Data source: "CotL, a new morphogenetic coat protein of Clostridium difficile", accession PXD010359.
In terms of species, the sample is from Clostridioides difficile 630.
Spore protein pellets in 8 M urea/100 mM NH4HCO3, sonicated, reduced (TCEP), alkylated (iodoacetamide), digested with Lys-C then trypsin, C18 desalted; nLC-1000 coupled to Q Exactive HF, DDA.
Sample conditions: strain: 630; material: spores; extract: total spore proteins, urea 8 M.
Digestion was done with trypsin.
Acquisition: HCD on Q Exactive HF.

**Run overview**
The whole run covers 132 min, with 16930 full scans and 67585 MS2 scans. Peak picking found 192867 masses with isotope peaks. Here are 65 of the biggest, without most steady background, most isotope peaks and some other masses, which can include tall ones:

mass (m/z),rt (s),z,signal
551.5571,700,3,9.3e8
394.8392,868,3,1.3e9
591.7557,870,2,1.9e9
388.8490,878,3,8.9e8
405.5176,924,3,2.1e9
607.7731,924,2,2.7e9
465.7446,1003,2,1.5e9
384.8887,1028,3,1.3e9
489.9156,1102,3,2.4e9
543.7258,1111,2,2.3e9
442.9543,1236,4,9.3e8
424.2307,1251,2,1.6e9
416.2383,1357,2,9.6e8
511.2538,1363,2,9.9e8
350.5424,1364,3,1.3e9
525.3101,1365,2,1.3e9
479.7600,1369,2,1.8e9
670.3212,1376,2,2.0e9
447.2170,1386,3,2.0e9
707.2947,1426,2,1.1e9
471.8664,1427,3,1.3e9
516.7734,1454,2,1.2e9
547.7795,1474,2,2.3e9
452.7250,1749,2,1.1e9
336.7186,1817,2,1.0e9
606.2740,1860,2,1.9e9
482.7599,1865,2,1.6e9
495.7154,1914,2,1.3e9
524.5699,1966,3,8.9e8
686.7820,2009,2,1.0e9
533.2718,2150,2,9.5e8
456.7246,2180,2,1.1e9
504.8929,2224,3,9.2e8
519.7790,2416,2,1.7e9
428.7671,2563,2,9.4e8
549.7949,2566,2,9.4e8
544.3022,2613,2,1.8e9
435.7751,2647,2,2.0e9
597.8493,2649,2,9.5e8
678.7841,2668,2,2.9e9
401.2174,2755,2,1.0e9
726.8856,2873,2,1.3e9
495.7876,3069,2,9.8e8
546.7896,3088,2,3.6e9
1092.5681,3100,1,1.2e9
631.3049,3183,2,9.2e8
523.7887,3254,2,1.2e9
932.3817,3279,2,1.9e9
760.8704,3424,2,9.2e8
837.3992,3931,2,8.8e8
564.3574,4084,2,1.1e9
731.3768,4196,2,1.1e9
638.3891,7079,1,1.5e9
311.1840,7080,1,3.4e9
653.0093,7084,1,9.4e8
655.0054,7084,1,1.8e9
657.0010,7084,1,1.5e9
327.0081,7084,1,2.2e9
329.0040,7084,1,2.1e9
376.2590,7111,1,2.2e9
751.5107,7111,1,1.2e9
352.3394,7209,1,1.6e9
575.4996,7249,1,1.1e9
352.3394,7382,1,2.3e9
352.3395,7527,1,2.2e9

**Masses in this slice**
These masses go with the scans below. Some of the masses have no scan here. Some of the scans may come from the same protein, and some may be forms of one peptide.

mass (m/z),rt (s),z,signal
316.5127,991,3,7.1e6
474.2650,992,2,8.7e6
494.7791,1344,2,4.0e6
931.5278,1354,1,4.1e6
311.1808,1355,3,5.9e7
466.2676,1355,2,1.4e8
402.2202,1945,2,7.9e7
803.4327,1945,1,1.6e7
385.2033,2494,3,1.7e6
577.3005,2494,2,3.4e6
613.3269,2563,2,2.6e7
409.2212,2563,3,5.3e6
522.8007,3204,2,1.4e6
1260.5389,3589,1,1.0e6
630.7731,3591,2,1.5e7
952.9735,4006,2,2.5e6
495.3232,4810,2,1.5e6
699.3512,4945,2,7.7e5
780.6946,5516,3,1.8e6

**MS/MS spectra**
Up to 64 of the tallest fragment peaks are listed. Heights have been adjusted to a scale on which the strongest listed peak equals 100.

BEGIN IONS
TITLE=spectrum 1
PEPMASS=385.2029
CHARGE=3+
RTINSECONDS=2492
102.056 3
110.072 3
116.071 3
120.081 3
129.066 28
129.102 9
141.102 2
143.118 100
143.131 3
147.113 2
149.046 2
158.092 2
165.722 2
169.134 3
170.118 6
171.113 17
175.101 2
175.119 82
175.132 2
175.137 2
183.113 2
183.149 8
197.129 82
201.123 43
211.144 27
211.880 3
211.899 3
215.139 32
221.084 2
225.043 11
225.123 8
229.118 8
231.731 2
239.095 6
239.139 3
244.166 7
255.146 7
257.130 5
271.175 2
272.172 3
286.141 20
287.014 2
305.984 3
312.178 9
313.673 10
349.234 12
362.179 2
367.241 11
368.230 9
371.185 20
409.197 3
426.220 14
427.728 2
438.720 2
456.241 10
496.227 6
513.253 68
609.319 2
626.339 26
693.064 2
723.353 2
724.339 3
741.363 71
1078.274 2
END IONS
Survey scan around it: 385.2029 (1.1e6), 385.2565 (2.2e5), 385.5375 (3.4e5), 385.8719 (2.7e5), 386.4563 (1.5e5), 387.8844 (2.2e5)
Fragment ions: 102.056 (a1); 110.072 (imm. H); 143.118 (IG-CO internal); 158.092 (y1-NH3); 171.113 (IG internal); 175.119 (y1); 183.113 (LS-H2O internal); 201.123 (LS internal); 215.139 (a2); 225.123 (b2-H2O); 229.118 (ID internal); 257.130 (y4^2+); 286.141 (GID internal); 312.178 (y2); 313.673 (y5^2+); 362.179 (y6-H2O^2+); 371.185 (y6^2+); 409.197 (y3-NH3); 426.220 (y3); 427.728 (y7^2+); 456.241 (y8^2+); 496.227 (y4-NH3); 513.253 (y4); 626.339 (y5); 723.353 (y6-H2O); 724.339 (y6-NH3); 741.363 (y6)
Best candidate: EIGIDLSNHR - very high

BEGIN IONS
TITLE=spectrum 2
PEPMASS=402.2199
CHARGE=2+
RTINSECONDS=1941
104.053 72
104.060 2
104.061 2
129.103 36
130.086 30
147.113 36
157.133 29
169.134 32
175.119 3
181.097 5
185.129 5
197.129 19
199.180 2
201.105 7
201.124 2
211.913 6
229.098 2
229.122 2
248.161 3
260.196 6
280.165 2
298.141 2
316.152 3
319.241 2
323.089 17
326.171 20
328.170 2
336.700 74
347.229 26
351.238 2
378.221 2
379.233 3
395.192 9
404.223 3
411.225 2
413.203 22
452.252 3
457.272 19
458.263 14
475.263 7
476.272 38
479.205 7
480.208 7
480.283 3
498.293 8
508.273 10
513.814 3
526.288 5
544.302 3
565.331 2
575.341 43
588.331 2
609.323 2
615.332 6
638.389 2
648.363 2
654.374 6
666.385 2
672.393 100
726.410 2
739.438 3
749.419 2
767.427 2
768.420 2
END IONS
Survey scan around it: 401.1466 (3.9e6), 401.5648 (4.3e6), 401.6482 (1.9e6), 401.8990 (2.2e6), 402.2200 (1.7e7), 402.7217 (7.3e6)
Fragment ions: 104.053 (imm. M); 129.103 (y1-H2O); 130.086 (y1-NH3); 147.113 (y1); 169.134 (PV-CO internal); 197.129 (PV internal); 201.105 (a2); 201.124 (SL internal); 229.098 (b2); 260.196 (y2); 298.141 (VES-H2O internal); 316.152 (VES internal); 326.171 (PVE internal); 328.170 (b3); 336.700 (y6^2+); 347.229 (y3); 413.203 (PVES internal); 458.263 (y4-H2O); 476.272 (y4); 526.288 (PVESL internal); 575.341 (y5); 672.393 (y6)
Best candidate: MPVESLK - very high

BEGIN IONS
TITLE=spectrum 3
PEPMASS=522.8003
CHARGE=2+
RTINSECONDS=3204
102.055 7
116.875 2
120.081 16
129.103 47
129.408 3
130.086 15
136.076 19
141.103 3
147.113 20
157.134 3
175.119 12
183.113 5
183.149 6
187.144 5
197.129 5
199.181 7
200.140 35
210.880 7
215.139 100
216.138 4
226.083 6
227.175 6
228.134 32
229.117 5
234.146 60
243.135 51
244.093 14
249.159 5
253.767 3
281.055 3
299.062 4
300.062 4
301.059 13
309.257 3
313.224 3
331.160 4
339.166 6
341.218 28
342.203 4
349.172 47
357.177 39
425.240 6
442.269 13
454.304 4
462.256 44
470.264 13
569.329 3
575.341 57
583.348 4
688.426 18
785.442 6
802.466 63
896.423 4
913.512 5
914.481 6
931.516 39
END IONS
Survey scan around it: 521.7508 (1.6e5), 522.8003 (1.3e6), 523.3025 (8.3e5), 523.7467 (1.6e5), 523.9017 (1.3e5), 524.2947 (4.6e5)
Fragment ions: 102.055 (imm. E); 129.103 (y1-H2O); 130.086 (y1-NH3); 147.113 (y1); 199.181 (IL-CO internal); 200.140 (NI-CO internal); 215.139 (a2); 216.138 (y2-H2O); 226.083 (EN-H2O internal); 227.175 (IL internal); 228.134 (NI internal); 229.117 (ID internal); 234.146 (y2); 243.135 (b2); 244.093 (EN internal); 331.160 (y3-H2O); 339.166 (b3-H2O); 341.218 (NIL internal); 342.203 (LID internal); 349.172 (y3); 357.177 (b3); 442.269 (a4); 454.304 (NILI internal); 462.256 (y4); 470.264 (b4); 575.341 (y5); 583.348 (b5); 688.426 (y6); 785.442 (y7-NH3); 802.466 (y7); 914.481 (y8-NH3); 931.516 (y8)
Best candidate: IENILIDSK - low / IENILLDSK - low
The I/L forms fit the peaks equally well.

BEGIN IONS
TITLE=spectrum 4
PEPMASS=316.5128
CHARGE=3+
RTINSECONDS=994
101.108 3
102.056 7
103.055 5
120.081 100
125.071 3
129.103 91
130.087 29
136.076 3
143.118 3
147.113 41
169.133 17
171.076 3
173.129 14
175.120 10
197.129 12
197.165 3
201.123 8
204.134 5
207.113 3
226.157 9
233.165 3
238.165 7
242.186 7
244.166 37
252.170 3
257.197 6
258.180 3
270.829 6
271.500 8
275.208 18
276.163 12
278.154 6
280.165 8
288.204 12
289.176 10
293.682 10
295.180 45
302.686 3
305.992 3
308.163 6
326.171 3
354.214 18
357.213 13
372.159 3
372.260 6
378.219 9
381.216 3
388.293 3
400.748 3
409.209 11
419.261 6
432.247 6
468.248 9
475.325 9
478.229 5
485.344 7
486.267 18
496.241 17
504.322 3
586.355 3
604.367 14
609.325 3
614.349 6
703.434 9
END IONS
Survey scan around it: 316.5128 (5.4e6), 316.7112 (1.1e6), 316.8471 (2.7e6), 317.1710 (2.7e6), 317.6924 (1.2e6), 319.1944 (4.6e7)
Fragment ions: 101.108 (imm. K); 102.056 (imm. E); 129.103 (y1-H2O); 130.087 (y1-NH3); 147.113 (y1); 238.165 (y4^2+); 257.197 (y2-H2O); 258.180 (y2-NH3); 275.208 (y2); 280.165 (b3-CH4SO); 293.682 (y5-H2O^2+); 295.180 (precursor-CH4SO^3+); 302.686 (y5^2+); 388.293 (y3); 400.748 (y7^2+); 409.209 (b4-CH4SO); 475.325 (y4); 496.241 (b5-CH4SO); 586.355 (y5-H2O); 604.367 (y5); 609.325 (b6-CH4SO); 703.434 (y6)
Best candidate: M(+15.99)PVESLKK - very high

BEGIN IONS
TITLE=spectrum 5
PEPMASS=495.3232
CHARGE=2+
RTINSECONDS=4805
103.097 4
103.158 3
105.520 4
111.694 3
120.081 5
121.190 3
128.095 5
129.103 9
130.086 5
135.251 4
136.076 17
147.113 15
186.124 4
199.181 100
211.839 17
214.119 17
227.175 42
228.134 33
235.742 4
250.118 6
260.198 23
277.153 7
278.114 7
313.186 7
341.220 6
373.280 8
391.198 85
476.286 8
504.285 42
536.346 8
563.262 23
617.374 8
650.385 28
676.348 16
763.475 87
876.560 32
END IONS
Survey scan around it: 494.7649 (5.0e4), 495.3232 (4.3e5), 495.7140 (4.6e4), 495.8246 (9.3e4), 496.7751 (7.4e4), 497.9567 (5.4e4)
Fragment ions: 129.103 (y1-H2O); 130.086 (y1-NH3); 136.076 (imm. Y); 147.113 (y1); 199.181 (a2); 227.175 (b2); 228.134 (IN internal); 250.118 (NY-CO internal); 260.198 (y2); 278.114 (NY internal); 341.220 (LIN internal); 373.280 (y3); 391.198 (INY internal); 504.285 (LINY internal); 536.346 (y4); 617.374 (b5); 650.385 (y5); 763.475 (y6); 876.560 (y7)
Best candidate: ILINYILK - very high

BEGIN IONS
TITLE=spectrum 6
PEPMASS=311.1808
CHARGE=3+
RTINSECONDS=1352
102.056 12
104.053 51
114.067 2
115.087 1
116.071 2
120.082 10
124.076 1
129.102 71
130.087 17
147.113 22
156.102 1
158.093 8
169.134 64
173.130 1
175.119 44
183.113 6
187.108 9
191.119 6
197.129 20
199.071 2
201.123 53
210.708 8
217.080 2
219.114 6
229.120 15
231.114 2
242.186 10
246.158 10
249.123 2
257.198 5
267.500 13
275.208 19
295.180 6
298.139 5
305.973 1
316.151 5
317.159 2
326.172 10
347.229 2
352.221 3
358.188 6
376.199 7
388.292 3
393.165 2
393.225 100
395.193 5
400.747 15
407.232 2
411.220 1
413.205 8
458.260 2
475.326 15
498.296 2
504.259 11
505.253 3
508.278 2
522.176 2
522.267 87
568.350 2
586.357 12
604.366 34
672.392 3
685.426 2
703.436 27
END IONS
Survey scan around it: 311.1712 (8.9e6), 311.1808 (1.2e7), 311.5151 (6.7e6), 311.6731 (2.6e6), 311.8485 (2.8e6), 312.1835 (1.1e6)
Against scan 4, this peptide measures about 16.00 Da lighter. Shared peaks include that scan's y1, y2, y3, y4, y5, y6 and y7^2+.
Fragment ions: 102.056 (imm. E); 104.053 (imm. M); 129.102 (y1-H2O); 130.087 (y1-NH3); 147.113 (y1); 257.198 (y2-H2O); 267.500 (y7^3+); 275.208 (y2); 298.139 (VES-H2O internal); 316.151 (VES internal); 326.172 (PVE internal); 352.221 (y6^2+); 388.292 (y3); 400.747 (y7^2+); 413.205 (PVES internal); 458.260 (ESLK internal); 475.326 (y4); 586.357 (y5-H2O); 604.366 (y5); 685.426 (y6-H2O); 703.436 (y6)
Best candidate: MPVESLKK - very high

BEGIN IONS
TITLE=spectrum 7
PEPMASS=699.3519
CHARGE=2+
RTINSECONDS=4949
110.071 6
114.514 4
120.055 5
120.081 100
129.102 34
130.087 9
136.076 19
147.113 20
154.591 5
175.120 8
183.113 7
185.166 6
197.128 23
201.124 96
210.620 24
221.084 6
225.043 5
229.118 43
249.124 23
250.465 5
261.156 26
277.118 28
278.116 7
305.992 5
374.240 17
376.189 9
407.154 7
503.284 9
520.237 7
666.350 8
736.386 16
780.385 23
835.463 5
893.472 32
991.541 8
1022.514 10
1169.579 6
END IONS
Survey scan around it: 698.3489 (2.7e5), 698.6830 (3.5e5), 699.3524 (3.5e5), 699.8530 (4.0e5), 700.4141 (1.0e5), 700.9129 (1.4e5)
Fragment ions: 120.081 (imm. F); 129.102 (y1-H2O); 130.087 (y1-NH3); 136.076 (imm. Y); 147.113 (y1); 201.124 (a2); 229.118 (b2); 249.124 (FE-CO internal); 261.156 (y2); 277.118 (FE internal); 278.116 (NY internal); 374.240 (y3); 376.189 (b3); 407.154 (NYE internal); 503.284 (y4); 520.237 (ELNY internal); 666.350 (y5); 780.385 (y6); 893.472 (y7); 1022.514 (y8); 1169.579 (y9)
Best candidate: DLFELNYEINK - very high

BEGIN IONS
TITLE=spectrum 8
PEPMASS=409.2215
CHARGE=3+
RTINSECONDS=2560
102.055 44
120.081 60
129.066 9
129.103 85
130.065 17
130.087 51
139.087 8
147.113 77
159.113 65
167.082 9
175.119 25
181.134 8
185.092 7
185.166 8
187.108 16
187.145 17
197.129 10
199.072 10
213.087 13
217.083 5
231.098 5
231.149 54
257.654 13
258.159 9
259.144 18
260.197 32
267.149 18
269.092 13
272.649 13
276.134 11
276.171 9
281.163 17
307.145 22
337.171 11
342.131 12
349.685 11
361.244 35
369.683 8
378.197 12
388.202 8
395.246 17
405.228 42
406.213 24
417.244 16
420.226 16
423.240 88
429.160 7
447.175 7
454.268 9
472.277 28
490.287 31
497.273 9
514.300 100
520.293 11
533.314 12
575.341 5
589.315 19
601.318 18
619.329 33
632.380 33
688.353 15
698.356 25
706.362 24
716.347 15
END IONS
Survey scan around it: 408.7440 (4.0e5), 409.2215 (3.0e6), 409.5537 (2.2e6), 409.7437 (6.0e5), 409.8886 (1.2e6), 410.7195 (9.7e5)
Fragment ions: 102.055 (imm. E); 120.081 (imm. F); 129.103 (y1-H2O); 130.087 (y1-NH3); 147.113 (y1); 167.082 (PS-H2O internal); 185.092 (PS internal); 199.072 (SE-H2O internal); 213.087 (ET-H2O internal); 217.083 (SE internal); 231.098 (ET internal); 258.159 (b2-H2O); 259.144 (b2-NH3); 260.197 (y2); 276.171 (b2); 361.244 (y3); 395.246 (a3); 405.228 (b3-H2O); 406.213 (b3-NH3); 423.240 (b3); 447.175 (SEET internal); 472.277 (y4-H2O); 490.287 (y4); 520.293 (b4); 589.315 (b5-H2O); 601.318 (y5-H2O); 619.329 (y5); 688.353 (y6-H2O); 706.362 (y6)
Best candidate: KFFPSEETLK - very high

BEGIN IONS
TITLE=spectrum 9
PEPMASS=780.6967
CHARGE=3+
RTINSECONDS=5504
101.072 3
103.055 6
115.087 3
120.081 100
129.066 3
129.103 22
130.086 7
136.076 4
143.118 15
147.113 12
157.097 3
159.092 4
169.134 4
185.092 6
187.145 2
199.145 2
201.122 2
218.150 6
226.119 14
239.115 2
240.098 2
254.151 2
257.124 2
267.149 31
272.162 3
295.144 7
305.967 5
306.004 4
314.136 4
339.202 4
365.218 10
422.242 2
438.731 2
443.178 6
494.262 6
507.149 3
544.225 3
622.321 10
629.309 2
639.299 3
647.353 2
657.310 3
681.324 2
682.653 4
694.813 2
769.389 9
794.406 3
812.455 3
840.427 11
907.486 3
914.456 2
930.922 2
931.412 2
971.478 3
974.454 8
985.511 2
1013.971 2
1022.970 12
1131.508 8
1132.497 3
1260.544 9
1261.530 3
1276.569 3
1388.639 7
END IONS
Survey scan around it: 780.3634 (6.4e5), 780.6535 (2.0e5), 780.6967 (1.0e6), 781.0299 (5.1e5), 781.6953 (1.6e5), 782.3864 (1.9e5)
Fragment ions: 101.072 (GA-CO internal); 120.081 (imm. F); 129.066 (GA internal); 129.103 (y1-H2O); 130.086 (y1-NH3); 147.113 (y1); 157.097 (PS-CO internal); 185.092 (PS internal); 201.122 (y2-NH3); 218.150 (y2); 267.149 (a2); 295.144 (b2); 314.136 (PSE internal); 365.218 (y3); 443.178 (PSEE internal); 494.262 (y4); 544.225 (PSEET internal); 622.321 (y6); 657.310 (PSEETL internal); 694.813 (y12^2+); 769.389 (y7); 840.427 (y8); 930.922 (y16^2+); 971.478 (y9); 974.454 (y17^2+); 1013.971 (y18-H2O^2+); 1022.970 (y18^2+); 1131.508 (y10); 1260.544 (y11); 1388.639 (y12)
Best candidate: FFPSEETLKEC(+57.02)MAFGAEFAK picked at isotope +1 - very high

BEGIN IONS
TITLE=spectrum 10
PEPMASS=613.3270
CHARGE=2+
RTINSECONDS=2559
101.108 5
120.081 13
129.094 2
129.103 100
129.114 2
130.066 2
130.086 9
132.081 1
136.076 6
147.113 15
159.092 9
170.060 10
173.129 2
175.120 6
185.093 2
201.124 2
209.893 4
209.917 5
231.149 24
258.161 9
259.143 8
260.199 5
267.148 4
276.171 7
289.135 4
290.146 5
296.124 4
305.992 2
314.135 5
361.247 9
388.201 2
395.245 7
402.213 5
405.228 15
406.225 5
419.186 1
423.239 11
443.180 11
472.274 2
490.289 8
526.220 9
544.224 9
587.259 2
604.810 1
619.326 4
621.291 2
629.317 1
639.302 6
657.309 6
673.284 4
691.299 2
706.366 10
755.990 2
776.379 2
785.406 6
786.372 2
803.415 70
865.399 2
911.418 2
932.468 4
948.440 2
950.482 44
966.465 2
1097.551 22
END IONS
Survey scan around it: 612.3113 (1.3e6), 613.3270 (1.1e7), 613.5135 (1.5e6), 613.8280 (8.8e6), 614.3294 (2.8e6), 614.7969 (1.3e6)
Same neutral mass as scan 8, at another charge and at about the same time. Recurring here: that scan's b2, b3, y1, y2, y3, y4, y5 and y6.
Fragment ions: 101.108 (a1); 120.081 (imm. F); 129.103 (y1-H2O); 130.086 (y1-NH3); 147.113 (y1); 185.093 (PS internal); 258.161 (b2-H2O); 259.143 (b2-NH3); 260.199 (y2); 276.171 (b2); 296.124 (PSE-H2O internal); 314.135 (PSE internal); 361.247 (y3); 395.245 (a3); 402.213 (y7^2+); 405.228 (b3-H2O); 423.239 (b3); 443.180 (PSEE internal); 472.274 (y4-H2O); 490.289 (y4); 544.224 (PSEET internal); 604.810 (precursor-NH3^2+); 619.326 (y5); 657.309 (PSEETL internal); 706.366 (y6); 785.406 (y7-H2O); 803.415 (y7); 865.399 (b7); 932.468 (y8-H2O); 948.440 (b8-H2O); 950.482 (y8); 966.465 (b8); 1097.551 (y9)
Best candidate: KFFPSEETLK - very high

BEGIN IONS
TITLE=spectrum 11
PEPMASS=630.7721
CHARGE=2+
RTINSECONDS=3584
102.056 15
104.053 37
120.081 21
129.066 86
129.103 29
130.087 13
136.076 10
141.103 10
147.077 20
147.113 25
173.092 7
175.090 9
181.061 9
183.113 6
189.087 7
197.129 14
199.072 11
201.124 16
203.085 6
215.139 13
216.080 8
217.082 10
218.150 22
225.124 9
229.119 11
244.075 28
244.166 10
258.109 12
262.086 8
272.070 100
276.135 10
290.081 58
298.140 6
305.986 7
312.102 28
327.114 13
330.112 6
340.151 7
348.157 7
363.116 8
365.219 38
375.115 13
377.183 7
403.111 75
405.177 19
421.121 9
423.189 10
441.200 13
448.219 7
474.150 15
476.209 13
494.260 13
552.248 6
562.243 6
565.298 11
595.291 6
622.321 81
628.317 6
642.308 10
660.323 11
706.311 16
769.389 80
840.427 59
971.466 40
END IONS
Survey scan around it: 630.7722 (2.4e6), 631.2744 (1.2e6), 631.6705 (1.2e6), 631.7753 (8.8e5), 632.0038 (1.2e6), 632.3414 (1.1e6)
Fragment ions: 102.056 (a1); 104.053 (imm. M); 120.081 (imm. F); 129.066 (GA internal); 129.103 (y1-H2O); 130.087 (y1-NH3); 147.113 (y1); 175.090 (MA-CO internal); 201.124 (y2-NH3); 203.085 (MA internal); 218.150 (y2); 258.109 (GAE internal); 262.086 (a2); 272.070 (b2-H2O); 276.135 (AFG internal); 290.081 (b2); 348.157 (AEF internal); 363.116 (C(+57.02)MA internal); 365.219 (y3); 403.111 (b3-H2O); 405.177 (FGAE internal); 421.121 (b3); 474.150 (b4-H2O); 494.260 (y4); 565.298 (y5); 622.321 (y6); 769.389 (y7); 840.427 (y8); 971.466 (y9)
Best candidate: EC(+57.02)MAFGAEFAK - very high

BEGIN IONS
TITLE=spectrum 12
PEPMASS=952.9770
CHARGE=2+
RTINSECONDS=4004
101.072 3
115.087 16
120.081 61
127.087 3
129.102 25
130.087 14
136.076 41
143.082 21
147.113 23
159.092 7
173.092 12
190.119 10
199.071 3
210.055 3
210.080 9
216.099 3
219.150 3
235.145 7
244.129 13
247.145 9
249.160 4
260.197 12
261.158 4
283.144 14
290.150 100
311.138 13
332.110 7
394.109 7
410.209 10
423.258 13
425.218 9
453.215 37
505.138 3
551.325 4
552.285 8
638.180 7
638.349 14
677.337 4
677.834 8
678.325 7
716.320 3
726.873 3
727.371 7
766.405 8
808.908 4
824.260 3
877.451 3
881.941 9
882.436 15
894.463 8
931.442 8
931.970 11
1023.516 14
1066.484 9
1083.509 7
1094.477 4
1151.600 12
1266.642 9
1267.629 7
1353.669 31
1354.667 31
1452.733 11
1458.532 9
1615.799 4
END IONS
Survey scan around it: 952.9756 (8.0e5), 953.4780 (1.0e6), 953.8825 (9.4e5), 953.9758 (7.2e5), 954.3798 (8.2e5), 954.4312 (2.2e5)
Fragment ions: none made
Best candidate: unassigned

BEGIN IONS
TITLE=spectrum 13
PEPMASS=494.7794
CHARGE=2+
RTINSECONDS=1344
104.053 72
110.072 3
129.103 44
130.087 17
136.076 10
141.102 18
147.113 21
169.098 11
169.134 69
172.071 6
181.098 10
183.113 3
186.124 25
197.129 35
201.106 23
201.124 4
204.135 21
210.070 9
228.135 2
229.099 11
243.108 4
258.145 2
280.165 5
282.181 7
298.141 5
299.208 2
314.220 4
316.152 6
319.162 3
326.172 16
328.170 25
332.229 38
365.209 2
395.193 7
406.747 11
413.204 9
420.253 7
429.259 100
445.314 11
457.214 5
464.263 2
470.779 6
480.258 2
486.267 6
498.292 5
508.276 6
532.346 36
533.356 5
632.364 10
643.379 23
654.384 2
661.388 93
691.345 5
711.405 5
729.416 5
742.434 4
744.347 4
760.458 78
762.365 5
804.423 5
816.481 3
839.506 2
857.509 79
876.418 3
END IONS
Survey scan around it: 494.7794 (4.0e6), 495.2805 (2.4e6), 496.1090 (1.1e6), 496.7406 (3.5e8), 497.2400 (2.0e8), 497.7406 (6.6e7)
Against scan 6, this peptide measures about 57.02 Da heavier. Shared peaks include that scan's y1. Shifted by that mass: scan 6's y2 to 332.229, y3 to 445.314, y4 to 532.346, y5 to 661.388, y6 to 760.458.
Fragment ions: 104.053 (imm. M); 129.103 (y1-H2O); 130.087 (y1-NH3); 147.113 (y1); 169.134 (PV-CO internal); 183.113 (SL-H2O internal); 197.129 (PV internal); 201.106 (a2); 201.124 (SL internal); 229.099 (b2); 298.141 (VES-H2O internal); 299.208 (LK(+57.02) internal); 314.220 (y2-H2O); 316.152 (VES internal); 326.172 (PVE internal); 328.170 (b3); 332.229 (y2); 413.204 (PVES internal); 420.253 (y7-H2O^2+); 429.259 (y7^2+); 445.314 (y3); 457.214 (b4); 486.267 (precursor-NH3^2+); 532.346 (y4); 643.379 (y5-H2O); 661.388 (y5); 711.405 (PVESLK(+57.02) internal); 760.458 (y6); 839.506 (y7-H2O); 857.509 (y7)
Best candidate: MPVESLK(+57.02)K - moderate

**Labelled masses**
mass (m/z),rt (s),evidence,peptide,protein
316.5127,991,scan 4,M(+15.99)PVESLKK,norV
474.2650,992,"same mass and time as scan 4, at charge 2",M(+15.99)PVESLKK,norV
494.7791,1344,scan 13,MPVESLK(+57.02)K (uncertain),"norV, if the peptide is right"
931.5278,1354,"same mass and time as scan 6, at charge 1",MPVESLKK,norV
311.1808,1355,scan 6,MPVESLKK,norV
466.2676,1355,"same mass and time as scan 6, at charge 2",MPVESLKK,norV
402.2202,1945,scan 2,MPVESLK,norV
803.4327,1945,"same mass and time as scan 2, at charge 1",MPVESLK,norV
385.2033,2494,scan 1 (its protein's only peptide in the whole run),EIGIDLSNHR,Protein-tyrosine phosphatase reductase (Q180Y0) (rests on one peptide)
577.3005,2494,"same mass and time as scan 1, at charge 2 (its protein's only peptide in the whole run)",EIGIDLSNHR,Protein-tyrosine phosphatase reductase (Q180Y0) (rests on one peptide)
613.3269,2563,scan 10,KFFPSEETLK,norV
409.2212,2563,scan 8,KFFPSEETLK,norV
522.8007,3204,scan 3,IENILIDSK (I or L uncertain),Uncharacterized protein (Q187A3)
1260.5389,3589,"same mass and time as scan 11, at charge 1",EC(+57.02)MAFGAEFAK,norV
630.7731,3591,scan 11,EC(+57.02)MAFGAEFAK,norV
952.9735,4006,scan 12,unknown,-
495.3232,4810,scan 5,ILINYILK,Uncharacterized protein (Q187A3)
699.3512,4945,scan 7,DLFELNYEINK,Uncharacterized protein (Q187A3)
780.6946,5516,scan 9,FFPSEETLKEC(+57.02)MAFGAEFAK picked at isotope +1,norV

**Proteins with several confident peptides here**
- Scans 2, 4, 6, 8, 9, 10 and 11: 5 peptides of Anaerobic nitric oxide reductase flavorubredoxin (FlRd) (FlavoRb) (norV, Q18B19). These scans cover residues 366-394 of its 397 residues. Scan 13 may belong here too.
- Scans 3, 5 and 7: 3 peptides of Uncharacterized protein (CD630_17910, Q187A3). These scans cover residues 60-68 and 78-96 of its 115 residues.